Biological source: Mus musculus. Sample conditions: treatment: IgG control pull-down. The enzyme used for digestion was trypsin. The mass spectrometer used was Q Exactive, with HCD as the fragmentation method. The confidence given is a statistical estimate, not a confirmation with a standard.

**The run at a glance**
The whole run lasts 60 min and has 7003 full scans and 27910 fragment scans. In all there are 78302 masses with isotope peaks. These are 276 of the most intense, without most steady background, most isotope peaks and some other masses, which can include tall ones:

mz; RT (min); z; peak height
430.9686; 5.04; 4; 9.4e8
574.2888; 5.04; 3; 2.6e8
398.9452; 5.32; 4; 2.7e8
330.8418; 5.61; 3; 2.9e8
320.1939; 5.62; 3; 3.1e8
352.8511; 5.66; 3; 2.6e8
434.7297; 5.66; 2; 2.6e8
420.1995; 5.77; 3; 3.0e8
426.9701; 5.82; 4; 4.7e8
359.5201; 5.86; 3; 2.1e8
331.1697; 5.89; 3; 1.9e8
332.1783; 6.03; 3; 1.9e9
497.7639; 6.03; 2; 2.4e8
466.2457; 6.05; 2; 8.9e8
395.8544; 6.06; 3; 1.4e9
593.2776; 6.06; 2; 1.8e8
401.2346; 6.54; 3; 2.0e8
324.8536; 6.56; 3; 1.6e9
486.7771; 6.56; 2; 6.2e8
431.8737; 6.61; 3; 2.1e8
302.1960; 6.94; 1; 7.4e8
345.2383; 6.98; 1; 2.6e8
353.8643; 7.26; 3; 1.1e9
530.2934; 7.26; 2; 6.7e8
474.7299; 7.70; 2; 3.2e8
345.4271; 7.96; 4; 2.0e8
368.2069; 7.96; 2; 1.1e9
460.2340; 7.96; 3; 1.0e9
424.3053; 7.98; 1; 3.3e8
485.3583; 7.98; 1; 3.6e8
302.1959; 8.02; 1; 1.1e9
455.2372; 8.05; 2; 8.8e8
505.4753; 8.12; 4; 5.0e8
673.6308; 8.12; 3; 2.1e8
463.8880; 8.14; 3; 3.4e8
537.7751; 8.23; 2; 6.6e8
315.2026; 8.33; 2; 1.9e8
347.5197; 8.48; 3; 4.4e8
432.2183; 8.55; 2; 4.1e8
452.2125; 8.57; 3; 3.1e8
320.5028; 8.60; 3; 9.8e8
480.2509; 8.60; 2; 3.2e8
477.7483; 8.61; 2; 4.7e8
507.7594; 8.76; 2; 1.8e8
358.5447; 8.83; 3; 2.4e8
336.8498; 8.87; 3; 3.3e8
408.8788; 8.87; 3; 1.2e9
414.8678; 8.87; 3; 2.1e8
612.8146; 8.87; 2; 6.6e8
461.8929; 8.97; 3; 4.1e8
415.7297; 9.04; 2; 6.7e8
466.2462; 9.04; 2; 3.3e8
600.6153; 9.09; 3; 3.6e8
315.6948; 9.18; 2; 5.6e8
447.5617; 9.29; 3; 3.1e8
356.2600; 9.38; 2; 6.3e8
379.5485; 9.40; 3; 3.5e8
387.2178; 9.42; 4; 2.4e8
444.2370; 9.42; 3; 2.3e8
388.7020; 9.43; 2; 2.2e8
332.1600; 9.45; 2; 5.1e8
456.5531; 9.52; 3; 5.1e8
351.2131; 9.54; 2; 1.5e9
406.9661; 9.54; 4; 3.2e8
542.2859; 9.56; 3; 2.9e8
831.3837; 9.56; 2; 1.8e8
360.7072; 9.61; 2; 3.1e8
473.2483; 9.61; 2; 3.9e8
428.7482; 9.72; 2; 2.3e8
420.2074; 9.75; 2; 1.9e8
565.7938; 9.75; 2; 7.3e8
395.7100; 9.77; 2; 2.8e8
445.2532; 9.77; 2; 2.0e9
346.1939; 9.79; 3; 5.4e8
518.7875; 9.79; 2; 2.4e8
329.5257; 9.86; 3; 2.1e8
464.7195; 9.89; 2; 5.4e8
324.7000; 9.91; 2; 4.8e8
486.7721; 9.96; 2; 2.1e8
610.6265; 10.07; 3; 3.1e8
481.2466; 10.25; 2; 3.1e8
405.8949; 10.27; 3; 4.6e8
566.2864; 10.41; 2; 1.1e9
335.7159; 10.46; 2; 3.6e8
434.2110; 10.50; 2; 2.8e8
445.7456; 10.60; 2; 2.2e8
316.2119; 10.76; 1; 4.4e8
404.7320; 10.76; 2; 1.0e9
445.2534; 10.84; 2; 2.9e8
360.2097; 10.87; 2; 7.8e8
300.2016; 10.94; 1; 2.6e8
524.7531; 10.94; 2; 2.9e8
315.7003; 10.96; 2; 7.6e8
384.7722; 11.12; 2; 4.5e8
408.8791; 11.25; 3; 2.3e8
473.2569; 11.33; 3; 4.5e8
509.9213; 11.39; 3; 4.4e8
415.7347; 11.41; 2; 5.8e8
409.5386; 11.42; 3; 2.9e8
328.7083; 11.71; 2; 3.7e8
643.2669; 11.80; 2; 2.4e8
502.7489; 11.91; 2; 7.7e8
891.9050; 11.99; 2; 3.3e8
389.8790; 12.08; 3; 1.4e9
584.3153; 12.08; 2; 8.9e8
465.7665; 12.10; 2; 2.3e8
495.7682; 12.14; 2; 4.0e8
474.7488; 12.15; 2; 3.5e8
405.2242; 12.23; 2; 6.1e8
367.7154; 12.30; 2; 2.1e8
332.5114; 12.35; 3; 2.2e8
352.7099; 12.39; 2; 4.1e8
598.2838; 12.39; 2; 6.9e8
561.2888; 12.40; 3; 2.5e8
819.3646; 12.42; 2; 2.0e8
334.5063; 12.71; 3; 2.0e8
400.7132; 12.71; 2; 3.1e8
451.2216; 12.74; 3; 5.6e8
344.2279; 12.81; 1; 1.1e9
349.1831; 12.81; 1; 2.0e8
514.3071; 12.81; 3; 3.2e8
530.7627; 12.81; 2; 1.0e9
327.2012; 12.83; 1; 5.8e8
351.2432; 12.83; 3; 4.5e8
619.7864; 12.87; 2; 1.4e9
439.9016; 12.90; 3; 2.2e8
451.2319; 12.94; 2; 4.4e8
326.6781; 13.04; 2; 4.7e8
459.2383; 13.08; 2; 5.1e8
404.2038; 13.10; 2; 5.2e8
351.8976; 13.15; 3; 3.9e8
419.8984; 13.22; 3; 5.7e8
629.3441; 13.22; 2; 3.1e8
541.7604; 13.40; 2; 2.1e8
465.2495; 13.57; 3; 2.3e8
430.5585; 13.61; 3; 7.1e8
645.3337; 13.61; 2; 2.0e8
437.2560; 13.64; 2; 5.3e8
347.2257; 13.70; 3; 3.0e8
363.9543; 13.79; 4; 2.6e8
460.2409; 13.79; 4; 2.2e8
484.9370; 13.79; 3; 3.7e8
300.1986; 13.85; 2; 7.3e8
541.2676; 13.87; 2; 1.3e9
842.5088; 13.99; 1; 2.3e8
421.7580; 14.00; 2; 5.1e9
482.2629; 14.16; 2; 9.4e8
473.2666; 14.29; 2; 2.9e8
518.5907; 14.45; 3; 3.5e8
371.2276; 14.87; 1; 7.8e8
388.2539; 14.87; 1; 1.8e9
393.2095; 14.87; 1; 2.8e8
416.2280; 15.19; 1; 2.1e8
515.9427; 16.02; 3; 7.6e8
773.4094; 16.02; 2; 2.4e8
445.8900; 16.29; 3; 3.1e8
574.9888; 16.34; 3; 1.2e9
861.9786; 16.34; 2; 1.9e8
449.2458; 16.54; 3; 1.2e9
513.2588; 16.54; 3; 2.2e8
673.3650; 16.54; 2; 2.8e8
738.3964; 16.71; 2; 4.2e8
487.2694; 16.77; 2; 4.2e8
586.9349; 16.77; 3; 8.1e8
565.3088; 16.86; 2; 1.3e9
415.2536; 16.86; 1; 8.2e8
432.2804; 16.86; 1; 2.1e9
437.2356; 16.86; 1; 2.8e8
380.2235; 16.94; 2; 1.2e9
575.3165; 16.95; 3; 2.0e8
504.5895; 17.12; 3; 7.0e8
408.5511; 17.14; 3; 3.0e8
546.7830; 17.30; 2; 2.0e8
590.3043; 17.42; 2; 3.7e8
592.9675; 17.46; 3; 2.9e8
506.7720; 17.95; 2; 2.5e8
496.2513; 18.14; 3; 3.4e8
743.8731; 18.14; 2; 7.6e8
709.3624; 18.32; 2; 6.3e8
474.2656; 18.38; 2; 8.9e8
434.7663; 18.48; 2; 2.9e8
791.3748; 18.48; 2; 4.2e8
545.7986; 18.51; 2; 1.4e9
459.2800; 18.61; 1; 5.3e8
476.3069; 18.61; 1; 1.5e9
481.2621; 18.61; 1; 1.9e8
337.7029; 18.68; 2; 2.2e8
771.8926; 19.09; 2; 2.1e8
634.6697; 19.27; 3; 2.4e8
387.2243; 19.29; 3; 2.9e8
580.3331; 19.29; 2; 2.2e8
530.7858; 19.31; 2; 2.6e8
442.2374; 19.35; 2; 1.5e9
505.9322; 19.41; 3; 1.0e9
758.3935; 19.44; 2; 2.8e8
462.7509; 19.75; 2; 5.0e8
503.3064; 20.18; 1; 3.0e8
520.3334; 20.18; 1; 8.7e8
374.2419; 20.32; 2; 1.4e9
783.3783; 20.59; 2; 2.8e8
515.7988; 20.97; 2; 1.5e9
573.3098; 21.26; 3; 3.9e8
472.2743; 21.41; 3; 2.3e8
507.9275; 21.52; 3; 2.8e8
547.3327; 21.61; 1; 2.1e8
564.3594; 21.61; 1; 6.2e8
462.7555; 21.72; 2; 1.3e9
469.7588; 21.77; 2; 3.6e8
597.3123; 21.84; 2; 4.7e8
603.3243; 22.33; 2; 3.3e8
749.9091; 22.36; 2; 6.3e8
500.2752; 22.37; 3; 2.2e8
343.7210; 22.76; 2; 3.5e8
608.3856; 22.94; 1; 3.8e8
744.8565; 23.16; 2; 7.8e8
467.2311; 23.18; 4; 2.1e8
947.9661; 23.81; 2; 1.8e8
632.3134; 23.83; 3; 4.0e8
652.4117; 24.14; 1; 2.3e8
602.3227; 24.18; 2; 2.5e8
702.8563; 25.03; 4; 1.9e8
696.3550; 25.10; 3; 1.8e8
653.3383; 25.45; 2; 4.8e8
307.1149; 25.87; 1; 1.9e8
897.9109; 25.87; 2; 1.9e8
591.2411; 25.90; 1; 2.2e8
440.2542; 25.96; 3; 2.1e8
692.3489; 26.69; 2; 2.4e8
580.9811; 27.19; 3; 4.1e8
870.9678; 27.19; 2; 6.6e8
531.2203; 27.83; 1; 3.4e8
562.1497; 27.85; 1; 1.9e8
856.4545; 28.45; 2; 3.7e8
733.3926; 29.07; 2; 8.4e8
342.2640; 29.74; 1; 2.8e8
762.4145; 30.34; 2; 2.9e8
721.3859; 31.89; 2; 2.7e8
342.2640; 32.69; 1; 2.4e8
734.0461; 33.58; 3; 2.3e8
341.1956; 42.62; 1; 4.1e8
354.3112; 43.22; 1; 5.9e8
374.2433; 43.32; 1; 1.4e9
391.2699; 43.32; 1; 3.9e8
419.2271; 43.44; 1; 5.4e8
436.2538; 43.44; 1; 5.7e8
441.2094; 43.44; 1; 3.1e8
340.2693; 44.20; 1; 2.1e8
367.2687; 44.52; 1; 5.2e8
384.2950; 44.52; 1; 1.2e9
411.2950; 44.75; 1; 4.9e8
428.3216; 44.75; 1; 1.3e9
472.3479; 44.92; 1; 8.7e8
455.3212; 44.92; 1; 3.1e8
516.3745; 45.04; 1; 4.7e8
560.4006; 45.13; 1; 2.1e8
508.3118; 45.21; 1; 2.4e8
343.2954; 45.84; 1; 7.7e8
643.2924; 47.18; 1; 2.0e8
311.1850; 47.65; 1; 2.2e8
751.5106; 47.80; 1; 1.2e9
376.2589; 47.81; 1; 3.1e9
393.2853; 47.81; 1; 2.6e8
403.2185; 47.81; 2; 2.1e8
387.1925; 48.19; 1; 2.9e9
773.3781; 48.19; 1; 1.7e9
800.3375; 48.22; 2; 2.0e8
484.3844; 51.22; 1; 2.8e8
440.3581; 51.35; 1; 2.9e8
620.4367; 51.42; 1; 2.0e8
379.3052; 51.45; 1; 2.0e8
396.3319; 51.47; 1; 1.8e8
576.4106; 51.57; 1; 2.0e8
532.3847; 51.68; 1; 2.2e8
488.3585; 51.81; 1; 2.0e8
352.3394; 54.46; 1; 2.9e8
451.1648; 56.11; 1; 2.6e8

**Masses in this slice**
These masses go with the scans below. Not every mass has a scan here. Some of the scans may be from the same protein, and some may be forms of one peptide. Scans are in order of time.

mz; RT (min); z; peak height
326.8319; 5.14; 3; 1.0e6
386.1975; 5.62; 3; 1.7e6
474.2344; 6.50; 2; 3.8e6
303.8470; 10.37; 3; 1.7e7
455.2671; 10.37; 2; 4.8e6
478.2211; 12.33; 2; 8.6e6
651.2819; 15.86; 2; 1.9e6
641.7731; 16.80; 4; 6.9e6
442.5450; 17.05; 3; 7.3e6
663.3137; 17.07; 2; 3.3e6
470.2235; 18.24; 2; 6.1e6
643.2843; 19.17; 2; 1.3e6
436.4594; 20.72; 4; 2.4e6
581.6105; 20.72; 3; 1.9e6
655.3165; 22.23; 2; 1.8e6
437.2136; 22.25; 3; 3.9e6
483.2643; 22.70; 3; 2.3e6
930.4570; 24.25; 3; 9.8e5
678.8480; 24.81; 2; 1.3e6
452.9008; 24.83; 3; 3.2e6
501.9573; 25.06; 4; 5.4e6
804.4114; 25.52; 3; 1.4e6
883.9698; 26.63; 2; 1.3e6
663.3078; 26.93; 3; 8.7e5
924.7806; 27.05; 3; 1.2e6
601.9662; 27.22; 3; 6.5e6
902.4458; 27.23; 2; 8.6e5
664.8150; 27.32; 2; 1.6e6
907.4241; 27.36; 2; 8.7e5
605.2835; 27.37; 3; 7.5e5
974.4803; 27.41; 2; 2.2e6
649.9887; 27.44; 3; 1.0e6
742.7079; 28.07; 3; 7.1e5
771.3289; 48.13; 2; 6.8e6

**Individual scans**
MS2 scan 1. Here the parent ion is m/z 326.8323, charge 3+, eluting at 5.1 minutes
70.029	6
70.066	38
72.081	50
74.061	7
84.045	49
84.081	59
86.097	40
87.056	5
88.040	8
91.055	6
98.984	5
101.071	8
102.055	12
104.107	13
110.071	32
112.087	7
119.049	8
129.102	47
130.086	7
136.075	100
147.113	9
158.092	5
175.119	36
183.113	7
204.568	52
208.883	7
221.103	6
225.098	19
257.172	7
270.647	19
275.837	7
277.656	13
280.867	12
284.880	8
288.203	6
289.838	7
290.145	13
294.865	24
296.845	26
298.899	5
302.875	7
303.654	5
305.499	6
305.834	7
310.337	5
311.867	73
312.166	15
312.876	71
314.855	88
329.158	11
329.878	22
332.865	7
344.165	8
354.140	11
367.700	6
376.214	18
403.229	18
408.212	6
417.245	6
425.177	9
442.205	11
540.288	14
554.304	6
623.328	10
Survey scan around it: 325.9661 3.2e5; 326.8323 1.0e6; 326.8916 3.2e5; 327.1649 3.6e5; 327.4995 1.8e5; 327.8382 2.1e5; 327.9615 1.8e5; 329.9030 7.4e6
Call: YKM[Oxidation]HIDR, probability 99%
Source protein: Myomesin-1 (Myom1, Q62234)
What each peak is: 84.08 -> K-NH3 immonium, 86.10 -> L/I immonium, 88.04 -> D immonium, 110.07 -> H immonium, 112.09 -> R-NH3 immonium, 136.08 -> Y immonium, 158.09 -> y1-NH3, 175.12 -> y1, 270.65 -> y4 2+, 290.15 -> y2, 305.50 -> p-CH4SO 3+, 305.83 -> p-CH4SO 3+ isotope, 312.17 -> y5-CH4SO 2+, 344.17 -> y5 2+, 376.21 -> y6-CH4SO 2+, 403.23 -> y3, 408.21 -> y6 2+, 540.29 -> y4, 623.33 -> y5-CH4SO

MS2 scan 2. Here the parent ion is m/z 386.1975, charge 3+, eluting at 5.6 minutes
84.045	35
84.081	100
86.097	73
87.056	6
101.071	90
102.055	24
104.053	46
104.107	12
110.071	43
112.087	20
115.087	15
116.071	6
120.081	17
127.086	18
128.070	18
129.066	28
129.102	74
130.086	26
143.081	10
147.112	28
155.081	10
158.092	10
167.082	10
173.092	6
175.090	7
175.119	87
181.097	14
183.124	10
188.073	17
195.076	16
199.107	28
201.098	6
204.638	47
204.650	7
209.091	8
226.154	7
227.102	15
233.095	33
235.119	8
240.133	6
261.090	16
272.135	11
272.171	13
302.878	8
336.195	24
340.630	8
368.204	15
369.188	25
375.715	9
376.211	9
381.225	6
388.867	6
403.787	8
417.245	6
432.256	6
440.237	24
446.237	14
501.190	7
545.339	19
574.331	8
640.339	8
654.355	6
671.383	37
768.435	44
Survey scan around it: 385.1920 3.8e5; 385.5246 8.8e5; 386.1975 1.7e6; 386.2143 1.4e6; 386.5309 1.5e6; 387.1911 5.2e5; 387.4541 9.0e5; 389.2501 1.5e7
Call: GAMEPPKGNQK, probability 99%
Source protein: Myomesin-1 (Myom1, Q62234)
What each peak is: 84.05 -> E-H2O immonium, 84.08 -> K-NH3 immonium, 87.06 -> N immonium, 101.07 -> a2, 102.06 -> E immonium, 104.05 -> M immonium, 129.07 -> b2, 129.10 -> y1-H2O, 130.09 -> y1-NH3, 147.11 -> y1, 336.20 -> y6 2+, 376.21 -> y7-NH3 2+, 440.24 -> y8-H2O 2+, 446.24 -> y4, 574.33 -> y5, 654.36 -> y6-NH3, 671.38 -> y6, 768.44 -> y7

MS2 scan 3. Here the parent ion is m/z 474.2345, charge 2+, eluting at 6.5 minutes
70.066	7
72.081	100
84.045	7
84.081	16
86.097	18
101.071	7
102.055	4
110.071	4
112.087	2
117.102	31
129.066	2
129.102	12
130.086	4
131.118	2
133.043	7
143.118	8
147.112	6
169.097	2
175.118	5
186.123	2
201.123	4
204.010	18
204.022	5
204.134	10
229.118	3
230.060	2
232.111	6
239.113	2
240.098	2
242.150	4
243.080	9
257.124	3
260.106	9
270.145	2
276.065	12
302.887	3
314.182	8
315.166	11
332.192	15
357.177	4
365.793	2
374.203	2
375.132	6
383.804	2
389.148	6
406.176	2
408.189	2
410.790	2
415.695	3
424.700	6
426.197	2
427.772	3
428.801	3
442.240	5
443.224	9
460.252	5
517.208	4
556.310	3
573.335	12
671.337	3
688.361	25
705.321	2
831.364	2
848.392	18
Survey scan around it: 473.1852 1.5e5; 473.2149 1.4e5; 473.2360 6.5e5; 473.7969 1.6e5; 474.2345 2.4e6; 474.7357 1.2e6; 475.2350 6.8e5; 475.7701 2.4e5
Call: VC[Carbamidomethyl]DLQQGK, probability 99%
Source protein: Myomesin 2 (Myom2, Q14BI5)
What each peak is: 72.08 -> V immonium, 84.05 -> Q-NH3 immonium, 84.08 -> K-NH3 immonium, 86.10 -> L/I immonium, 101.07 -> Q immonium, 129.10 -> y1-H2O, 130.09 -> y1-NH3, 133.04 -> C(cam) immonium, 147.11 -> y1, 186.12 -> y2-H2O, 201.12 -> internal-DL-CO, 204.13 -> y2, 229.12 -> internal-DL, 232.11 -> a2, 242.15 -> internal-LQ, 257.12 -> internal-QQ, 260.11 -> b2, 276.07 -> internal-C[Carbamidomethyl]D, 314.18 -> y3-H2O, 315.17 -> y3-NH3, 332.19 -> y3, 357.18 -> internal-DLQ, 375.13 -> b3, 389.15 -> internal-C[Carbamidomethyl]DL, 415.70 -> y7-H2O 2+, 424.70 -> y7 2+, 442.24 -> y4-H2O, 443.22 -> y4-NH3, 460.25 -> y4, 517.21 -> internal-C[Carbamidomethyl]DLQ, 556.31 -> y5-NH3, 573.34 -> y5, 671.34 -> y6-NH3, 688.36 -> y6, 831.36 -> y7-NH3, 848.39 -> y7

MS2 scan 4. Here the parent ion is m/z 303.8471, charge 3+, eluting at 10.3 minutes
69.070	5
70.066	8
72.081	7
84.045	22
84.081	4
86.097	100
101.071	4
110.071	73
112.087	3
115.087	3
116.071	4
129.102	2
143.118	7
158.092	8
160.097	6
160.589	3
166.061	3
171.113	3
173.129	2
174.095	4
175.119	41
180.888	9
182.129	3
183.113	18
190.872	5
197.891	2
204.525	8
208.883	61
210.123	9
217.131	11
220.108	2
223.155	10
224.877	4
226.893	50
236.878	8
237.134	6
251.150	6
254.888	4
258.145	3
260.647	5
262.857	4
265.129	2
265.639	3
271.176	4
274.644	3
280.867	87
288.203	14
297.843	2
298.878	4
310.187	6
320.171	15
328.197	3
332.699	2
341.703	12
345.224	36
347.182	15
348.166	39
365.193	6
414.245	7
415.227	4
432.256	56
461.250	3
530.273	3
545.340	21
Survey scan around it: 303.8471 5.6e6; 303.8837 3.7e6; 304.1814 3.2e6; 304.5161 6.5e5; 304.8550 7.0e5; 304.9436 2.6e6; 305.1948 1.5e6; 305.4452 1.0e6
Call: QVHISGIR, probability 99%
Source protein: Myomesin-1 (Myom1, Q62234)
What each peak is: 72.08 -> V immonium, 84.05 -> Q-NH3 immonium, 86.10 -> L/I immonium, 101.07 -> a1, 110.07 -> H immonium, 112.09 -> R-NH3 immonium, 143.12 -> internal-GI-CO, 158.09 -> y1-NH3, 171.11 -> internal-GI, 174.10 -> b3-H2O 2+, 175.12 -> y1, 210.12 -> b2-H2O, 223.16 -> internal-HI-CO, 237.13 -> internal-VH, 251.15 -> internal-HI, 258.15 -> internal-ISG, 271.18 -> y2-NH3, 274.64 -> b5-NH3 2+, 288.20 -> y2, 297.84 -> p-H2O 3+, 328.20 -> y3-NH3, 332.70 -> y6-H2O 2+, 341.70 -> y6 2+, 345.22 -> y3, 347.18 -> b3-H2O, 348.17 -> b3-NH3, 365.19 -> b3, 414.25 -> y4-H2O, 415.23 -> y4-NH3, 432.26 -> y4, 461.25 -> b4-NH3, 545.34 -> y5

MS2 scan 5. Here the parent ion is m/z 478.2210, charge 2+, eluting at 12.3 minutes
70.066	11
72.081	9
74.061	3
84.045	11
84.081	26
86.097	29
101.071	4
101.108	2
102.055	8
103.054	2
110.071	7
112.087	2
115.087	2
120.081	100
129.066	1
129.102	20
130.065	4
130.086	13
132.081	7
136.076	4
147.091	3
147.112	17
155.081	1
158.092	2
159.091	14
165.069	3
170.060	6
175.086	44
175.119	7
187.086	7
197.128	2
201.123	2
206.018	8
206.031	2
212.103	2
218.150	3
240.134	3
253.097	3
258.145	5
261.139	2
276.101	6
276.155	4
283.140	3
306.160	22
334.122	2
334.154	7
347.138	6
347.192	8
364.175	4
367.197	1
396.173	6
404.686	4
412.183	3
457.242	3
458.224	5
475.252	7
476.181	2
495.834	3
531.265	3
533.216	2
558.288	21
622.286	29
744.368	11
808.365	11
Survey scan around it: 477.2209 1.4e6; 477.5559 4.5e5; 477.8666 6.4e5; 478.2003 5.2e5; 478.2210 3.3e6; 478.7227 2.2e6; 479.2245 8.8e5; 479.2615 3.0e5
Call: FWM[Oxidation]QAEK, probability 99%
Source protein: Myomesin-1 (Myom1, Q62234)
What each peak is: 84.05 -> E-H2O immonium, 84.08 -> K-NH3 immonium, 101.07 -> Q immonium, 101.11 -> K immonium, 102.06 -> E immonium, 120.08 -> F immonium, 129.10 -> y1-H2O, 130.09 -> y1-NH3, 147.11 -> y1, 159.09 -> W immonium, 258.15 -> y2-H2O, 276.10 -> internal-M[Oxidation]Q, 276.16 -> y2, 306.16 -> a2, 334.12 -> internal-WM[Oxidation], 334.15 -> b2, 347.14 -> internal-M[Oxidation]QA, 347.19 -> y3, 396.17 -> y6-NH3 2+, 404.69 -> y6 2+, 457.24 -> y4-H2O, 458.22 -> y4-NH3, 475.25 -> y4, 476.18 -> internal-M[Oxidation]QAE, 533.22 -> internal-WM[Oxidation]QA, 558.29 -> y5-CH4SO, 622.29 -> y5, 744.37 -> y6-CH4SO, 808.37 -> y6

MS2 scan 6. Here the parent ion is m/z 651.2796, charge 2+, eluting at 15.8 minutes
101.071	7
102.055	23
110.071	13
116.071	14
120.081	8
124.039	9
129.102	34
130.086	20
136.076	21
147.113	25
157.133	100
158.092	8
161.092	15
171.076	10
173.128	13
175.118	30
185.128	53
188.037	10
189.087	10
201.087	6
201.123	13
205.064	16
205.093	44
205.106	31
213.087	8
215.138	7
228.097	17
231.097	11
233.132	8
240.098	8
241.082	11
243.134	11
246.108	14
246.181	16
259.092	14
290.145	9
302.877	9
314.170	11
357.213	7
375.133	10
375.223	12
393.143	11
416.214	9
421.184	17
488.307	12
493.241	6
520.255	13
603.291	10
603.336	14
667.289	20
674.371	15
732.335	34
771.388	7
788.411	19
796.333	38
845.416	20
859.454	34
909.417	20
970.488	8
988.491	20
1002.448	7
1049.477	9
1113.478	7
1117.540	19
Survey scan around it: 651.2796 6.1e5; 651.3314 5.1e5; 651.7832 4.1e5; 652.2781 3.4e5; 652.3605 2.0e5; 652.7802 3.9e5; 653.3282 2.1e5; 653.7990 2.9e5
Call: STGM[Oxidation]IEM[Oxidation]VMDR, probability 99%
Source protein: Myomesin 2 (Myom2, Q14BI5)
What each peak is: 102.06 -> E immonium, 158.09 -> y1-NH3, 161.09 -> a2, 171.08 -> b2-H2O, 175.12 -> y1, 189.09 -> b2, 228.10 -> b3-H2O, 246.11 -> b3, 290.15 -> y2, 375.13 -> b4-H2O, 393.14 -> b4, 421.18 -> y3, 520.26 -> y4, 603.29 -> y5-CH4SO, 667.29 -> y5, 732.34 -> y6-CH4SO, 796.33 -> y6, 845.42 -> y7-CH4SO, 909.42 -> y7, 1049.48 -> y9-CH4SO, 1113.48 -> y9

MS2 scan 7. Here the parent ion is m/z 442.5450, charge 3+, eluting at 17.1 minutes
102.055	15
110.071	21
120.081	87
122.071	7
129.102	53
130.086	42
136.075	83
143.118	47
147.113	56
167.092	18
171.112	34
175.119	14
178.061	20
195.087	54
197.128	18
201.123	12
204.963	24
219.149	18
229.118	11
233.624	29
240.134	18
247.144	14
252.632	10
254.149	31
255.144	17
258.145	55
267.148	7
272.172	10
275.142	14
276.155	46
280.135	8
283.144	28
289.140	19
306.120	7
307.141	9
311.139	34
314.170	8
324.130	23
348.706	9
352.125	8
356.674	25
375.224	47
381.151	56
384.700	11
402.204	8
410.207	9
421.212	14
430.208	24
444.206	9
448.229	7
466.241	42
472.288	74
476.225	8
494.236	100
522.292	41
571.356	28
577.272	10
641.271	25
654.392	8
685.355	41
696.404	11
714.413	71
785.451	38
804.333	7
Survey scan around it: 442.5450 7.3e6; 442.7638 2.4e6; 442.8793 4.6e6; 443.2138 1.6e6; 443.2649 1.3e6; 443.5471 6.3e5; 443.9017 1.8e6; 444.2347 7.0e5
Call: GHEGIM[Oxidation]YFVEK, probability 99%
Source protein: Myomesin-1 (Myom1, Q62234)
What each peak is: 102.06 -> E immonium, 110.07 -> H immonium, 120.08 -> F immonium, 129.10 -> y1-H2O, 130.09 -> y1-NH3, 136.08 -> Y immonium, 143.12 -> internal-GI-CO, 147.11 -> y1, 167.09 -> a2, 171.11 -> internal-GI, 195.09 -> b2, 201.12 -> internal-VE-CO, 219.15 -> internal-FV-CO, 229.12 -> internal-VE, 247.14 -> internal-FV, 258.15 -> y2-H2O, 276.16 -> y2, 283.14 -> internal-YF-CO, 306.12 -> b3-H2O, 311.14 -> internal-YF, 324.13 -> b3, 375.22 -> y3, 381.15 -> b4, 410.21 -> internal-YFV, 421.21 -> p-CH4SO 3+, 466.24 -> a5, 476.23 -> b5-H2O, 494.24 -> b5, 522.29 -> y4, 577.27 -> b6-CH4SO, 641.27 -> b6, 685.36 -> y5, 804.33 -> b7

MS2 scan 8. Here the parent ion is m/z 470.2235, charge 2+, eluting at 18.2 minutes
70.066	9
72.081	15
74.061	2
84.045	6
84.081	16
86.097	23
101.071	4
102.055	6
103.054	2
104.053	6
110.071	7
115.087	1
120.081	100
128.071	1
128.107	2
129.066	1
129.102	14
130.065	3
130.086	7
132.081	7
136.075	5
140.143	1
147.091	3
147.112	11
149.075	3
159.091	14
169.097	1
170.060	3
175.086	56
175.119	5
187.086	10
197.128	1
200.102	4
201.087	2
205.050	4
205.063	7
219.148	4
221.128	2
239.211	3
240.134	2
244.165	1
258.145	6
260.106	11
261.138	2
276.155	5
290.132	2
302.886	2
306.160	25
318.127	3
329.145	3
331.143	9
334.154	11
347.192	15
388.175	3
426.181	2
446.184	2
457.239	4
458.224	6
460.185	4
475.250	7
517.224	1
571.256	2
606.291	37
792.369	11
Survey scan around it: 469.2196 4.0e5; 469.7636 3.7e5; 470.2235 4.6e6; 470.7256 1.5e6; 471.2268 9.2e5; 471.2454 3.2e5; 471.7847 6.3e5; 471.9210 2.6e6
Relative to scan 5, this peptide measures about 16.00 Da lighter. Recurring here: scan 5's b2, y1, y2, y3 and y4. Moved by the same mass: that scan's y5 to 606.29, y6 to 792.37.
Call: FWMQAEK, probability 99%
Source protein: Myomesin-1 (Myom1, Q62234)
What each peak is: 84.05 -> E-H2O immonium, 84.08 -> K-NH3 immonium, 101.07 -> Q immonium, 102.06 -> E immonium, 104.05 -> M immonium, 120.08 -> F immonium, 129.10 -> y1-H2O, 130.09 -> y1-NH3, 147.11 -> y1, 159.09 -> W immonium, 200.10 -> internal-QA, 201.09 -> internal-AE, 258.15 -> y2-H2O, 260.11 -> internal-MQ, 276.16 -> y2, 290.13 -> internal-WM-CO, 306.16 -> a2, 318.13 -> internal-WM, 329.15 -> internal-QAE, 331.14 -> internal-MQA, 334.15 -> b2, 347.19 -> y3, 388.18 -> y6-NH3 2+, 446.18 -> internal-WMQ, 457.24 -> y4-H2O, 458.22 -> y4-NH3, 460.19 -> internal-MQAE, 475.25 -> y4, 517.22 -> internal-WMQA, 606.29 -> y5, 792.37 -> y6

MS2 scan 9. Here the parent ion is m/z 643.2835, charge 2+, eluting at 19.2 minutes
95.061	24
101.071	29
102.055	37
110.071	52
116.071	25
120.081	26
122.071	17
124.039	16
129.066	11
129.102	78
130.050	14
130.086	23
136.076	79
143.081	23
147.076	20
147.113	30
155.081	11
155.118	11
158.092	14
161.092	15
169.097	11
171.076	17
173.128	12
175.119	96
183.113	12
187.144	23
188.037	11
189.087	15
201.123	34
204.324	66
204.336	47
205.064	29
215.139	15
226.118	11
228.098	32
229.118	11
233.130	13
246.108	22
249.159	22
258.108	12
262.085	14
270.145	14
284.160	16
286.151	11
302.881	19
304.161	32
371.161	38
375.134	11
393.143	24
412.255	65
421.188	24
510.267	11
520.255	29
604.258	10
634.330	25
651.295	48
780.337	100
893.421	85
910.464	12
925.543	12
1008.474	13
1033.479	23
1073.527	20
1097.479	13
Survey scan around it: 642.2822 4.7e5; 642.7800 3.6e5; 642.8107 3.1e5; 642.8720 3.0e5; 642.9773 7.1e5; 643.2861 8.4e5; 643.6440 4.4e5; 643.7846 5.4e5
Compared with scan 6, this peptide measures about 15.99 Da lighter. The peaks in common include scan 6's b2, b3, b4, y1, y3 and y4. Shifted by that mass: that scan's y5 to 651.30, y6 to 780.34, y7 to 893.42, y9 to 1097.48.
Call: STGM[Oxidation]IEMVMDR, probability 99%
Source protein: Myomesin 2 (Myom2, Q14BI5)
What each peak is: 102.06 -> E immonium, 158.09 -> y1-NH3, 161.09 -> a2, 171.08 -> b2-H2O, 175.12 -> y1, 189.09 -> b2, 228.10 -> b3-H2O, 246.11 -> b3, 375.13 -> b4-H2O, 393.14 -> b4, 421.19 -> y3, 520.26 -> y4, 651.30 -> y5, 780.34 -> y6, 893.42 -> y7, 1033.48 -> y9-CH4SO, 1097.48 -> y9

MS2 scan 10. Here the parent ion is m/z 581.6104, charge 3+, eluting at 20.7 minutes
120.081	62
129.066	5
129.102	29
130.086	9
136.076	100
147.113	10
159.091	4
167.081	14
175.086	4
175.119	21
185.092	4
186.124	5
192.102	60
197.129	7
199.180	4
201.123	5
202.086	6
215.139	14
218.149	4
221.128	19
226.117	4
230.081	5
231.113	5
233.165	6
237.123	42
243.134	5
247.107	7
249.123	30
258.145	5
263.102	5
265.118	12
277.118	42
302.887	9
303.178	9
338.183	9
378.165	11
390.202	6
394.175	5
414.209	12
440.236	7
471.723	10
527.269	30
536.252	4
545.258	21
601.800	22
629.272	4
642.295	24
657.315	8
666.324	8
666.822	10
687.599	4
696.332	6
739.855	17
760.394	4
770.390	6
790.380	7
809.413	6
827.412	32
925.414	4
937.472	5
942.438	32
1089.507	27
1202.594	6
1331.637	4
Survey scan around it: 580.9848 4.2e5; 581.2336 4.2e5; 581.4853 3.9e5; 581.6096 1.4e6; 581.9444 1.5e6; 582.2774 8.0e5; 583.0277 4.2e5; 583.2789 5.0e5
Call: YTFEIFDGKDSHQR, probability 99%
Source protein: Myomesin 2 (Myom2, Q14BI5)
What each peak is: 120.08 -> F immonium, 136.08 -> Y immonium, 175.12 -> y1, 186.12 -> internal-GK, 215.14 -> internal-EI-CO, 221.13 -> internal-TF-CO, 231.11 -> internal-TF-H2O, 237.12 -> a2, 243.13 -> internal-EI, 247.11 -> b2-H2O, 249.12 -> internal-TF, 263.10 -> internal-FD, 265.12 -> b2, 277.12 -> internal-FE, 303.18 -> y2, 378.17 -> internal-TFE, 390.20 -> internal-FEI, 394.18 -> b3-H2O, 414.21 -> y7 2+, 440.24 -> y3, 471.72 -> y8 2+, 527.27 -> y4, 536.25 -> y9-H2O 2+, 545.26 -> y9 2+, 601.80 -> y10 2+, 642.30 -> y5, 657.32 -> y11-H2O 2+, 666.32 -> y11 2+, 666.82 -> y11 2+ isotope, 739.86 -> y12 2+, 770.39 -> y6, 790.38 -> y13 2+, 827.41 -> y7, 925.41 -> y8-NH3, 942.44 -> y8, 1089.51 -> y9, 1202.59 -> y10, 1331.64 -> y11

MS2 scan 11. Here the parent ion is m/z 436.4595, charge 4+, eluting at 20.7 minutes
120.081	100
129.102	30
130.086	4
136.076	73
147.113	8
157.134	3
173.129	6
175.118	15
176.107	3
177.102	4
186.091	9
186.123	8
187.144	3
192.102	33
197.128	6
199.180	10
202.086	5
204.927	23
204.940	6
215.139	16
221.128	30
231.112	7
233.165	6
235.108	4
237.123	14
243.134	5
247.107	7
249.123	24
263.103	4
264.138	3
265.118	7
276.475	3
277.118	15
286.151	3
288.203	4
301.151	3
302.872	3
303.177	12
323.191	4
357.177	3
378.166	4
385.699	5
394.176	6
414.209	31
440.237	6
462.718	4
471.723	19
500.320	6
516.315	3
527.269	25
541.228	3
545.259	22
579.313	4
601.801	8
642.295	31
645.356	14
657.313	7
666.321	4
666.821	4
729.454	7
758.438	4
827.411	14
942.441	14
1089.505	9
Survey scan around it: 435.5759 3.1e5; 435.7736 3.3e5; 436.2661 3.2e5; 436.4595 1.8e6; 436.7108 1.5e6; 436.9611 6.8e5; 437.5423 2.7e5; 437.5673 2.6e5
Same neutral mass as scan 10, in a different charge state and at about the same time. The peaks in common include that scan's y7, y7 2+, y8, y8 2+, y9, y9 2+, y10 2+ and y11 2+.
Call: YTFEIFDGKDSHQR, probability 99%
Source protein: Myomesin 2 (Myom2, Q14BI5)
What each peak is: 120.08 -> F immonium, 136.08 -> Y immonium, 175.12 -> y1, 186.12 -> internal-GK, 215.14 -> internal-EI-CO, 221.13 -> internal-TF-CO, 231.11 -> internal-TF-H2O, 235.11 -> internal-FD-CO, 237.12 -> a2, 243.13 -> internal-EI, 247.11 -> b2-H2O, 249.12 -> internal-TF, 263.10 -> internal-FD, 264.14 -> y4 2+, 265.12 -> b2, 276.48 -> y7 3+, 277.12 -> internal-FE, 286.15 -> y2-NH3, 301.15 -> internal-DGK, 303.18 -> y2, 378.17 -> internal-TFE, 385.70 -> y6 2+, 394.18 -> b3-H2O, 414.21 -> y7 2+, 440.24 -> y3, 462.72 -> y8-H2O 2+, 471.72 -> y8 2+, 527.27 -> y4, 541.23 -> b4, 545.26 -> y9 2+, 601.80 -> y10 2+, 642.30 -> y5, 657.31 -> y11-H2O 2+, 666.32 -> y11 2+, 666.82 -> y11 2+ isotope, 827.41 -> y7, 942.44 -> y8, 1089.51 -> y9

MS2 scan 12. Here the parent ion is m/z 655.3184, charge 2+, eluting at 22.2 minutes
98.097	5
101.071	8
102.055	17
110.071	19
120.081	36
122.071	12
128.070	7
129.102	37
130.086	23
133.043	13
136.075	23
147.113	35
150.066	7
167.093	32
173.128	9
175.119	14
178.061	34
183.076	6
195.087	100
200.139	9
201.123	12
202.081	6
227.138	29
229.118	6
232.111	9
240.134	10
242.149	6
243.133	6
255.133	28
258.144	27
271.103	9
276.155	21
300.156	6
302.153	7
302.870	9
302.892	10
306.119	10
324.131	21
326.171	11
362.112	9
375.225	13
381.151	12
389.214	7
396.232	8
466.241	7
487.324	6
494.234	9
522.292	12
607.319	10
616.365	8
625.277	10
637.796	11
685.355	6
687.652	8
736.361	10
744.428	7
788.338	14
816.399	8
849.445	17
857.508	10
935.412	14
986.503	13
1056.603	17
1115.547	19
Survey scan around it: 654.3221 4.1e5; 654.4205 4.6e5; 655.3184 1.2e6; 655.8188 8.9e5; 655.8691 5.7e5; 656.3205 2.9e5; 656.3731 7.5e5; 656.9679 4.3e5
Against scan 7, the neutral mass is about 15.99 Da lighter. Recurring here: scan 7's b3, b4, b5, y1, y2, y3, y4 and y5. Shifted by that mass: scan 7's b6 to 625.28, b7 to 788.34.
Call: GHEGIMYFVEK, probability 99%
Source protein: Myomesin-1 (Myom1, Q62234)
What each peak is: 102.06 -> E immonium, 110.07 -> H immonium, 120.08 -> F immonium, 129.10 -> y1-H2O, 130.09 -> y1-NH3, 136.08 -> Y immonium, 147.11 -> y1, 167.09 -> a2, 195.09 -> b2, 201.12 -> internal-VE-CO, 229.12 -> internal-VE, 258.14 -> y2-H2O, 276.16 -> y2, 300.16 -> internal-EGI, 302.15 -> internal-GIM, 306.12 -> b3-H2O, 324.13 -> b3, 375.23 -> y3, 381.15 -> b4, 466.24 -> a5, 494.23 -> b5, 522.29 -> y4, 625.28 -> b6, 685.36 -> y5, 788.34 -> b7, 816.40 -> y6, 935.41 -> b8, 986.50 -> y8, 1115.55 -> y9

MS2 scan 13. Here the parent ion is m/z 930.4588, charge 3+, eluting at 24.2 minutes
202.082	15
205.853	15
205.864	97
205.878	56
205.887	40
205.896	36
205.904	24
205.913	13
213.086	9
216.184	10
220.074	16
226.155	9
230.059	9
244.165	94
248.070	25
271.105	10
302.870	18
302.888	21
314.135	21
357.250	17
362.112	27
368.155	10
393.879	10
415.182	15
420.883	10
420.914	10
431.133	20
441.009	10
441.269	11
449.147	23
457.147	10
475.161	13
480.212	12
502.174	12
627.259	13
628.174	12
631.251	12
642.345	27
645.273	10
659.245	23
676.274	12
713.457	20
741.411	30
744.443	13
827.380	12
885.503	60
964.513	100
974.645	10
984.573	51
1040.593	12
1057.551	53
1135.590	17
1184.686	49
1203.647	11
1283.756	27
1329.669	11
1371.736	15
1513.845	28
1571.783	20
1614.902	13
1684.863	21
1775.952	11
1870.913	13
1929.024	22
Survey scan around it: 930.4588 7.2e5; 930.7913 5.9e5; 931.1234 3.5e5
Call: C[Carbamidomethyl]SNSAGVGEPSETTEVTVVGDKLDIPK, probability 99%
Source protein: Myomesin-1 (Myom1, Q62234)
What each peak is: 202.08 -> internal-SN, 220.07 -> a2, 226.16 -> y2-H2O, 230.06 -> b2-H2O, 244.17 -> y2, 248.07 -> b2, 314.14 -> internal-EPS, 357.25 -> y3, 362.11 -> b3, 415.18 -> internal-PSET, 431.13 -> b4-H2O, 449.15 -> b4, 502.17 -> b5-H2O, 645.27 -> internal-PSETTE, 659.25 -> b7-NH3, 676.27 -> b7, 713.46 -> y6, 885.50 -> y8, 964.51 -> y18 2+, 984.57 -> y9, 1057.55 -> y20 2+, 1135.59 -> y22 2+, 1184.69 -> y11, 1283.76 -> y12, 1513.85 -> y14, 1614.90 -> y15

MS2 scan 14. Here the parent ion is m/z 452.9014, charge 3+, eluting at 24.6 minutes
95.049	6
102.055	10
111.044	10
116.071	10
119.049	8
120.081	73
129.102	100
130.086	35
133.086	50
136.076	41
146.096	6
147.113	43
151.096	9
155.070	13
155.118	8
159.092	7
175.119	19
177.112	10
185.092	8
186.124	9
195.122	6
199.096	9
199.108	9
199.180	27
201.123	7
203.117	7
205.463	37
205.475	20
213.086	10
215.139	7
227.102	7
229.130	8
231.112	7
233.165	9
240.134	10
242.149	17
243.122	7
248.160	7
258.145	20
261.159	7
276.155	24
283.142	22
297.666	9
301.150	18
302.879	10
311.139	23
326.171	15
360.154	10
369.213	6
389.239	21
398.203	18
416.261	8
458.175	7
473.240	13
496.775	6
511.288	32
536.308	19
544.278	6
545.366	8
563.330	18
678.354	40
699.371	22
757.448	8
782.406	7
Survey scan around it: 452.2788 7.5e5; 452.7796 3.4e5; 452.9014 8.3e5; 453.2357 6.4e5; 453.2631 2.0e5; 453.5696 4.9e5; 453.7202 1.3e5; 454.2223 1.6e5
Call: GKDPLM[Oxidation]YFIEK, probability 99%
Source protein: Myomesin 2 (Myom2, Q14BI5)
What each peak is: 102.06 -> E immonium, 120.08 -> F immonium, 129.10 -> y1-H2O, 130.09 -> y1-NH3, 136.08 -> Y immonium, 147.11 -> y1, 186.12 -> b2, 195.12 -> y3 2+, 258.15 -> y2-H2O, 276.16 -> y2, 283.14 -> b3-H2O, 301.15 -> b3, 326.17 -> internal-DPL, 389.24 -> y3, 398.20 -> b4, 458.18 -> internal-M[Oxidation]YF, 511.29 -> b5, 536.31 -> y4, 699.37 -> y5, 782.41 -> y6-CH4SO

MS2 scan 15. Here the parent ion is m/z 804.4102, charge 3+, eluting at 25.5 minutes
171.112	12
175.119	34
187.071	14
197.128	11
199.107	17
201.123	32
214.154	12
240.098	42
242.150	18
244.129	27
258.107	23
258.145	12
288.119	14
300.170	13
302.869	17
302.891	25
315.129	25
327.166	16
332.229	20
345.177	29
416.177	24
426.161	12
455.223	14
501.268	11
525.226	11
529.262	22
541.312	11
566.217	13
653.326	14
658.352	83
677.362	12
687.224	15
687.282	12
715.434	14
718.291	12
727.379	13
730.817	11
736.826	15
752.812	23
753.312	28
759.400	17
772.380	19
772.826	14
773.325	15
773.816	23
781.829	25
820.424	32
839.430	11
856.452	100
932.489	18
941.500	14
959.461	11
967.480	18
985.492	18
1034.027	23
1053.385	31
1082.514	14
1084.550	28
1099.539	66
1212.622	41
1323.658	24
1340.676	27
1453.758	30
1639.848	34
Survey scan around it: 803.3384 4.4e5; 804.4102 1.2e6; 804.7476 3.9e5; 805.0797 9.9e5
Call: SGVTGEQIWLQINEPTPNDKGK, probability 99%
Source protein: Myomesin-1 (Myom1, Q62234)
What each peak is: 171.11 -> internal-PT-CO, 187.07 -> internal-GE, 199.11 -> internal-PT, 201.12 -> internal-VT, 214.15 -> internal-QI-CO, 240.10 -> internal-EQ-H2O, 242.15 -> internal-QI, 244.13 -> b3, 258.11 -> internal-EQ, 258.15 -> internal-GVT, 288.12 -> internal-TGE, 300.17 -> internal-IW, 315.13 -> internal-GEQ, 327.17 -> b4-H2O, 332.23 -> y3, 345.18 -> b4, 416.18 -> internal-TGEQ, 455.22 -> internal-PNDK, 525.23 -> internal-PTPND, 541.31 -> internal-QIWL, 653.33 -> internal-PTPNDK, 658.35 -> y6, 727.38 -> y13 2+, 759.40 -> y7, 772.38 -> b8, 820.42 -> y14 2+, 839.43 -> y8-NH3, 856.45 -> y8, 932.49 -> y16-NH3 2+, 967.48 -> y9-H2O, 985.49 -> y9, 1034.03 -> y18 2+, 1082.51 -> y10-NH3, 1084.55 -> y19 2+, 1099.54 -> y10, 1212.62 -> y11, 1323.66 -> y12-NH3, 1340.68 -> y12, 1453.76 -> y13, 1639.85 -> y14

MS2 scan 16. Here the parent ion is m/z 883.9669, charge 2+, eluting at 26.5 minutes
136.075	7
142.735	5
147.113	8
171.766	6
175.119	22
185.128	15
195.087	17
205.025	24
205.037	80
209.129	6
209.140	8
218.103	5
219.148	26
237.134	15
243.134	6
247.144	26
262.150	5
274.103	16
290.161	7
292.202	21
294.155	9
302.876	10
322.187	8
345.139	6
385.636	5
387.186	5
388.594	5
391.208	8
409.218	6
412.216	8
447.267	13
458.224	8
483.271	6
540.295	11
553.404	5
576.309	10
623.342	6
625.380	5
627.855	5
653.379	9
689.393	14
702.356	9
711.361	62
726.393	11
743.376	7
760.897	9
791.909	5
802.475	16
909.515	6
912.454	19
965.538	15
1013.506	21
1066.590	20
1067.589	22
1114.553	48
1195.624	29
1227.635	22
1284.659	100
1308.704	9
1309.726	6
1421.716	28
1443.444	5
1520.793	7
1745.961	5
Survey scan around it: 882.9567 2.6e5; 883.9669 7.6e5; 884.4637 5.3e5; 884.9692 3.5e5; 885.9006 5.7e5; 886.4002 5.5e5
Call: FVVHGLTTGEQYIFR, probability 99%
Source protein: Myomesin 2 (Myom2, Q14BI5)
What each peak is: 136.08 -> Y immonium, 175.12 -> y1, 195.09 -> internal-HG, 209.14 -> internal-VH-CO, 219.15 -> a2, 237.13 -> internal-VH, 247.14 -> b2, 294.16 -> internal-VHG, 322.19 -> y2, 409.22 -> internal-HGLT, 483.27 -> b4, 540.30 -> b5, 625.38 -> a6, 653.38 -> b6, 702.36 -> y12-H2O 2+, 711.36 -> y12 2+, 726.39 -> y5, 760.90 -> y13 2+, 912.45 -> y7, 1013.51 -> y8, 1114.55 -> y9, 1227.64 -> y10, 1284.66 -> y11, 1421.72 -> y12, 1520.79 -> y13

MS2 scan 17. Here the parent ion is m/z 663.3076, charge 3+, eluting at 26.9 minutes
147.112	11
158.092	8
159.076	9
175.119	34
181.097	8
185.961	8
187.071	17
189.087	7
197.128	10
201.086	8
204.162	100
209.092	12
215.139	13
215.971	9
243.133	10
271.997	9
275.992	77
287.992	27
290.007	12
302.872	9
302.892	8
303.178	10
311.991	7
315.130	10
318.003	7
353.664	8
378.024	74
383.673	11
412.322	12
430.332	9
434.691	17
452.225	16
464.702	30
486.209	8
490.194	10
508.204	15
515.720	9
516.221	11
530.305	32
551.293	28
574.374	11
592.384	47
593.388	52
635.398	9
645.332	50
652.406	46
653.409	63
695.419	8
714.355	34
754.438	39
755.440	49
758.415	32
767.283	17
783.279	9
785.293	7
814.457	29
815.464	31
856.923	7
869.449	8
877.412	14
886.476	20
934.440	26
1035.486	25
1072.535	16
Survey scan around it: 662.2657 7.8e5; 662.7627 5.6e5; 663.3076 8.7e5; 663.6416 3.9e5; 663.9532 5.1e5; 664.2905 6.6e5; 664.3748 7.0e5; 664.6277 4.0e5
Call: [Gln->pyro-Glu]-QPDTTGGAEITGYYVNYR, probability 90%
Source protein: Myomesin-1 (Myom1, Q62234)
What each peak is: 158.09 -> y1-NH3, 175.12 -> y1, 181.10 -> a2, 209.09 -> b2, 452.23 -> y3, 508.20 -> b5-H2O, 551.29 -> y4, 714.36 -> y5, 877.41 -> y6, 934.44 -> y7, 1035.49 -> y8

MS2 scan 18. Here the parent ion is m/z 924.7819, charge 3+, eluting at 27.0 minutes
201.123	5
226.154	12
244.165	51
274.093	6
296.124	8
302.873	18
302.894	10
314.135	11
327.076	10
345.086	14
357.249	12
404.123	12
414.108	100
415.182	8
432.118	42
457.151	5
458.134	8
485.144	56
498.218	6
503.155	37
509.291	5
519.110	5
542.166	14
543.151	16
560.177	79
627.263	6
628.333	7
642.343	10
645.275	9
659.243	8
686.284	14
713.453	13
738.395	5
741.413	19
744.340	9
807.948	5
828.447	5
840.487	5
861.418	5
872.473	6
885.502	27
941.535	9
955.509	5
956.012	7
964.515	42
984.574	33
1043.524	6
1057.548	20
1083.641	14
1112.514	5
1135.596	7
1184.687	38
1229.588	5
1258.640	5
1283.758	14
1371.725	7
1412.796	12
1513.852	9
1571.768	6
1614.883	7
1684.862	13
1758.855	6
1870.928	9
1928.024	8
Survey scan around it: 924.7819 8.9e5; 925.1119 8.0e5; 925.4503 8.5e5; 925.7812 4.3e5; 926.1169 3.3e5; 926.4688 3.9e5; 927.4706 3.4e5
Against scan 13, the neutral mass is about 17.03 Da lighter. The peaks in common include that scan's y9, y11, y12, y14, y15, y18 2+, y20 2+ and y22 2+. Moved by the same mass: that scan's b3 to 345.09, b4 to 432.12, b7 to 659.24.
Call: C[Carbamidomethyl]SN[Ammonia-loss]SAGVGEPSETTEVTVVGDKLDIPK, probability 75%
Source protein: Myomesin-1 (Myom1, Q62234), if the peptide is right
What each peak is: 201.12 -> internal-VT, 226.15 -> y2-H2O, 244.17 -> y2, 296.12 -> internal-EPS-H2O, 314.14 -> internal-EPS, 327.08 -> b3-H2O, 345.09 -> b3, 357.25 -> y3, 404.12 -> a4, 414.11 -> b4-H2O, 415.18 -> internal-PSET, 432.12 -> b4, 485.14 -> b5-H2O, 503.16 -> b5, 542.17 -> b6-H2O, 543.15 -> b6-NH3, 560.18 -> b6, 645.28 -> internal-PSETTE, 659.24 -> b7, 713.45 -> y6, 807.95 -> y15 2+, 872.47 -> y16 2+, 885.50 -> y8, 955.51 -> y18-H2O 2+, 956.01 -> y18-H2O 2+ isotope, 964.52 -> y18 2+, 984.57 -> y9, 1057.55 -> y20 2+, 1083.64 -> y10, 1135.60 -> y22 2+, 1184.69 -> y11, 1283.76 -> y12, 1412.80 -> y13, 1513.85 -> y14, 1614.88 -> y15, 1928.02 -> y18

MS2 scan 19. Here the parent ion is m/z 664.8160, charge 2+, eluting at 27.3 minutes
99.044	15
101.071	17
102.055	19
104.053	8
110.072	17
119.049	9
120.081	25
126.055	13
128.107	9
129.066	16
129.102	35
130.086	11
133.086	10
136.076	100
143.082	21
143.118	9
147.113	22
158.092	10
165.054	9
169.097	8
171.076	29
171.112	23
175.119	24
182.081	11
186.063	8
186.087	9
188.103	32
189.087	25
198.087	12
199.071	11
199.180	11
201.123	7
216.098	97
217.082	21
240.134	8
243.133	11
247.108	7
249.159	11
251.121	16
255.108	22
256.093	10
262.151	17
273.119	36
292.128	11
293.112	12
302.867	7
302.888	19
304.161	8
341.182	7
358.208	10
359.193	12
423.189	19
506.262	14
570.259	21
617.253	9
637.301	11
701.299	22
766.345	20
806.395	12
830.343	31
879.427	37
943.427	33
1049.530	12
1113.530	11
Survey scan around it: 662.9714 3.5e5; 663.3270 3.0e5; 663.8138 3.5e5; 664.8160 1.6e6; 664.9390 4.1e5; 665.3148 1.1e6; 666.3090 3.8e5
Call: NTGIIEMFM[Oxidation]EK, probability 99%
Source protein: Myomesin-1 (Myom1, Q62234)
What each peak is: 102.06 -> E immonium, 104.05 -> M immonium, 120.08 -> F immonium, 129.10 -> y1-H2O, 130.09 -> y1-NH3, 147.11 -> y1, 188.10 -> a2, 198.09 -> b2-H2O, 199.07 -> b2-NH3, 216.10 -> b2, 255.11 -> b3-H2O, 256.09 -> b3-NH3, 273.12 -> b3, 359.19 -> y3-CH4SO, 423.19 -> y3, 506.26 -> y4-CH4SO, 570.26 -> y4, 637.30 -> y5-CH4SO, 701.30 -> y5, 766.35 -> y6-CH4SO, 830.34 -> y6, 879.43 -> y7-CH4SO, 943.43 -> y7, 1049.53 -> y9-CH4SO, 1113.53 -> y9

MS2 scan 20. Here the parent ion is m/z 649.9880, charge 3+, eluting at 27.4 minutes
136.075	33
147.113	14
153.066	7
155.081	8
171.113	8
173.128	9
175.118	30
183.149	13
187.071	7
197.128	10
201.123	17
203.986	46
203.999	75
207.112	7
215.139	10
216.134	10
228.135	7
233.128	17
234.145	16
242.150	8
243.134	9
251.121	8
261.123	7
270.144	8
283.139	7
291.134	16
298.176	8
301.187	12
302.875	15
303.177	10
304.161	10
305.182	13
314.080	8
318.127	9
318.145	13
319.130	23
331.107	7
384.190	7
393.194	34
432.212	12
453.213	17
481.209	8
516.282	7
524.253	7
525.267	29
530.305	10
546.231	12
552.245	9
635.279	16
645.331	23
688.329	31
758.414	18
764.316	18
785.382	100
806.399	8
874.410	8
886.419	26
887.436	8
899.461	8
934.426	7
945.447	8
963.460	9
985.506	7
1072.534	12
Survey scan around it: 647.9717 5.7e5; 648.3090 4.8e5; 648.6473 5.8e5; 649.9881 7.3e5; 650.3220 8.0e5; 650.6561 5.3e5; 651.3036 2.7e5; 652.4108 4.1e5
Call: GGVSM[Oxidation]PLSFAVTPYGYASK, probability 90%
Source protein: Myomesin-1 (Myom1, Q62234)
What each peak is: 136.08 -> Y immonium, 147.11 -> y1, 216.13 -> y2-H2O, 234.15 -> y2, 283.14 -> b4-H2O, 298.18 -> internal-PLS, 305.18 -> y3, 318.15 -> internal-PYG, 384.19 -> y7-H2O 2+, 393.19 -> y7 2+, 481.21 -> internal-PYGY, 516.28 -> internal-PLSFA, 525.27 -> y5, 552.25 -> internal-PYGYA, 688.33 -> y6, 785.38 -> y7, 874.41 -> b9-H2O, 899.46 -> b10-CH4SO, 945.45 -> b10-H2O, 963.46 -> b10, 985.51 -> y9

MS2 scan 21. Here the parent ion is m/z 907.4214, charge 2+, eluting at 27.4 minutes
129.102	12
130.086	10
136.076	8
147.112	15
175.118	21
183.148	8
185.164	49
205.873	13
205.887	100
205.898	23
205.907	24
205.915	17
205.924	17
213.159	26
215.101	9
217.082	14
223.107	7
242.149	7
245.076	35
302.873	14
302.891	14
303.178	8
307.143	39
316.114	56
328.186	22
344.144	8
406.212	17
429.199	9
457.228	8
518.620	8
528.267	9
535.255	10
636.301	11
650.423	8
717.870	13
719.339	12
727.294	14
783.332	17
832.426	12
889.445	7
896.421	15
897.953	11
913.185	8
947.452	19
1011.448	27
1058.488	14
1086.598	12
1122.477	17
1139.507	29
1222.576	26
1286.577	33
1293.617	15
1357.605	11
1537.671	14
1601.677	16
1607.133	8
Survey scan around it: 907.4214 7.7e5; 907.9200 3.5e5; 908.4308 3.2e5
Call: LVDEAFQDLM[Oxidation]TEVC[Carbamidomethyl]K, probability 99%
Source protein: Myomesin-1 (Myom1, Q62234)
What each peak is: 129.10 -> y1-H2O, 130.09 -> y1-NH3, 147.11 -> y1, 185.16 -> a2, 213.16 -> b2, 307.14 -> y2, 316.11 -> internal-DEA, 328.19 -> b3, 344.14 -> internal-VDE, 406.21 -> y3, 457.23 -> b4, 528.27 -> b5, 535.26 -> y4, 636.30 -> y5, 719.34 -> y6-CH4SO, 783.33 -> y6, 832.43 -> y7-CH4SO, 896.42 -> y7, 947.45 -> y8-CH4SO, 1011.45 -> y8, 1122.48 -> y9-NH3, 1139.51 -> y9, 1222.58 -> y10-CH4SO, 1286.58 -> y10, 1293.62 -> y11-CH4SO, 1357.61 -> y11, 1601.68 -> y13

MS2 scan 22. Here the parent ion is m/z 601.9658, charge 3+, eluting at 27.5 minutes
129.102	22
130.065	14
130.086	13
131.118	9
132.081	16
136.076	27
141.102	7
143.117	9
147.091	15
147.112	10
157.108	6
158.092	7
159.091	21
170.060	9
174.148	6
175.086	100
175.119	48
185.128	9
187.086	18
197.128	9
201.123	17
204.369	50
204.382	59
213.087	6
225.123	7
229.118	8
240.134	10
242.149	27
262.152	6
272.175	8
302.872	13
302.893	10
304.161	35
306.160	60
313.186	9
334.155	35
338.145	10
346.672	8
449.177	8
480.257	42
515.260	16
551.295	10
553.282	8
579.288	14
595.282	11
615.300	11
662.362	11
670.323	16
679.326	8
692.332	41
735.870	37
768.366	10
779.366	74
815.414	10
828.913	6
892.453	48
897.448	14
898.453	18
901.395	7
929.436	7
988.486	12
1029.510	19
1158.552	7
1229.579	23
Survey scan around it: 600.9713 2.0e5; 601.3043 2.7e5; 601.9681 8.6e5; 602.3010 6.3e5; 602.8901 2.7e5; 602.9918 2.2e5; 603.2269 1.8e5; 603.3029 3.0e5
Call: FWLQAEHLSPDASFR, probability 99%
Source protein: Myomesin 2 (Myom2, Q14BI5)
What each peak is: 157.11 -> y1-H2O, 158.09 -> y1-NH3, 159.09 -> W immonium, 175.12 -> y1, 201.12 -> internal-LS, 213.09 -> internal-PD, 242.15 -> internal-LQ, 306.16 -> a2, 313.19 -> internal-LQA, 334.16 -> b2, 338.15 -> internal-AEH, 346.67 -> y6 2+, 480.26 -> y4, 515.26 -> y9 2+, 595.28 -> y5, 615.30 -> y11 2+, 670.32 -> y12-H2O 2+, 679.33 -> y12 2+, 692.33 -> y6, 735.87 -> y13 2+, 779.37 -> y7, 828.91 -> y14 2+, 892.45 -> y8, 1029.51 -> y9, 1158.55 -> y10, 1229.58 -> y11

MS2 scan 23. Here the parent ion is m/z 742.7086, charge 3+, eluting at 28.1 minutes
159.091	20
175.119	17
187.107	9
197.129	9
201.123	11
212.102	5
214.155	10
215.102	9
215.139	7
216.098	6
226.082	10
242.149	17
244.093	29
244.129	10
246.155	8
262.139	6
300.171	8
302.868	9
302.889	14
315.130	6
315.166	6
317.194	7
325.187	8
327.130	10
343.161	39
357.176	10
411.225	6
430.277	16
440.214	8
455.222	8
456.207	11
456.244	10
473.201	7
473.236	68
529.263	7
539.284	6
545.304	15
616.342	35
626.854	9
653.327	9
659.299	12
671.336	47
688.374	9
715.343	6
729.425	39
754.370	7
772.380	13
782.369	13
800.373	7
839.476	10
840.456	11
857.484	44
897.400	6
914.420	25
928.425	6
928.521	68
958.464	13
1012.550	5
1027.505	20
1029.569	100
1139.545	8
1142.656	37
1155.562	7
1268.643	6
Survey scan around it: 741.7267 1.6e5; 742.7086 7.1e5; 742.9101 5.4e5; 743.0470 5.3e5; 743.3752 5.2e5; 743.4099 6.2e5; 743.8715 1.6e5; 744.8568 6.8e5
Compared with scan 15, this peptide measures about 185.10 Da lighter. Shared peaks include that scan's b3 and b8. Shifted by that mass: that scan's y6 to 473.24 (y4 here), y8 to 671.34 (y6 here), y9 to 800.37 (y7 here), y10 to 914.42 (y8 here), y11 to 1027.51 (y9 here).
Call: SGVTGEQIWLQINEPTPNDK, probability 99%
Source protein: Myomesin-1 (Myom1, Q62234)
What each peak is: 159.09 -> W immonium, 244.13 -> b3, 262.14 -> y2, 315.13 -> internal-GEQ, 315.17 -> internal-GVTG, 327.13 -> internal-PND, 357.18 -> internal-INE, 455.22 -> y4-H2O, 456.21 -> y4-NH3, 473.24 -> y4, 653.33 -> y6-H2O, 659.30 -> b7, 671.34 -> y6, 754.37 -> b8-H2O, 772.38 -> b8, 782.37 -> y7-H2O, 800.37 -> y7, 897.40 -> y8-NH3, 914.42 -> y8, 958.46 -> b9, 1027.51 -> y9, 1155.56 -> y10, 1268.64 -> y11

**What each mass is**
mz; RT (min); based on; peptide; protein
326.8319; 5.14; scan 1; YKM[Oxidation]HIDR; Myom1
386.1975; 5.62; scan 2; GAMEPPKGNQK; Myom1
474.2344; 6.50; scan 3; VC[Carbamidomethyl]DLQQGK; Myom2
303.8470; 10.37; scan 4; QVHISGIR; Myom1
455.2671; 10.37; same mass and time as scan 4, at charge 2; QVHISGIR; Myom1
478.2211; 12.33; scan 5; FWM[Oxidation]QAEK; Myom1
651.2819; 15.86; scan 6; STGM[Oxidation]IEM[Oxidation]VMDR; Myom2
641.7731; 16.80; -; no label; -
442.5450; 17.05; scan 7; GHEGIM[Oxidation]YFVEK; Myom1
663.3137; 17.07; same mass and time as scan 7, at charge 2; GHEGIM[Oxidation]YFVEK; Myom1
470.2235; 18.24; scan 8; FWMQAEK; Myom1
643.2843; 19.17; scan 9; STGM[Oxidation]IEMVMDR; Myom2
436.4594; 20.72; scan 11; YTFEIFDGKDSHQR; Myom2
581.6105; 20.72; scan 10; YTFEIFDGKDSHQR; Myom2
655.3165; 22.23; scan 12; GHEGIMYFVEK; Myom1
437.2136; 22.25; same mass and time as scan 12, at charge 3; GHEGIMYFVEK; Myom1
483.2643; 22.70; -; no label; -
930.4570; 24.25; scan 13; C[Carbamidomethyl]SNSAGVGEPSETTEVTVVGDKLDIPK; Myom1
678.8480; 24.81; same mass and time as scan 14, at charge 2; GKDPLM[Oxidation]YFIEK; Myom2
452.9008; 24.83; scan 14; GKDPLM[Oxidation]YFIEK; Myom2
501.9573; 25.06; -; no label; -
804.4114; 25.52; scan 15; SGVTGEQIWLQINEPTPNDKGK; Myom1
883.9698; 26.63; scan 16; FVVHGLTTGEQYIFR; Myom2
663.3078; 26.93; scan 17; [Gln->pyro-Glu]-QPDTTGGAEITGYYVNYR; Myom1
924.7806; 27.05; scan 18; C[Carbamidomethyl]SN[Ammonia-loss]SAGVGEPSETTEVTVVGDKLDIPK (uncertain); Myom1, if the peptide is right
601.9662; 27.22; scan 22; FWLQAEHLSPDASFR; Myom2
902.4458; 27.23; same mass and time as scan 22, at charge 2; FWLQAEHLSPDASFR; Myom2
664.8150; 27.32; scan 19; NTGIIEMFM[Oxidation]EK; Myom1
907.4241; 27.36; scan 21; LVDEAFQDLM[Oxidation]TEVC[Carbamidomethyl]K; Myom1
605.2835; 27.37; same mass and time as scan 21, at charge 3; LVDEAFQDLM[Oxidation]TEVC[Carbamidomethyl]K; Myom1
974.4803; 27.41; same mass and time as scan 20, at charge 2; GGVSM[Oxidation]PLSFAVTPYGYASK; Myom1
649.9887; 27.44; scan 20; GGVSM[Oxidation]PLSFAVTPYGYASK; Myom1
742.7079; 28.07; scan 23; SGVTGEQIWLQINEPTPNDK; Myom1
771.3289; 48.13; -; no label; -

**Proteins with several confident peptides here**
- Scans 1, 2, 4, 5, 7, 8, 12, 13, 15, 17, 19, 20, 21 and 23: 12 peptides of Myomesin-1 (Myom1, Q62234). These scans cover residues 156-163, 364-382, 645-655, 694-720, 938-955, 1244-1250, 1272-1289, 1425-1439, 1489-1510 and 1655-1665 of its 1667 residues. Scan 18 may belong here too.
- Scans 3, 6, 9, 10, 11, 14, 16 and 22: 6 peptides of Myomesin 2 (Myom2, Q14BI5). These scans cover residues 538-548, 669-683, 874-881, 1034-1048, 1069-1079 and 1301-1314 of its 1463 residues.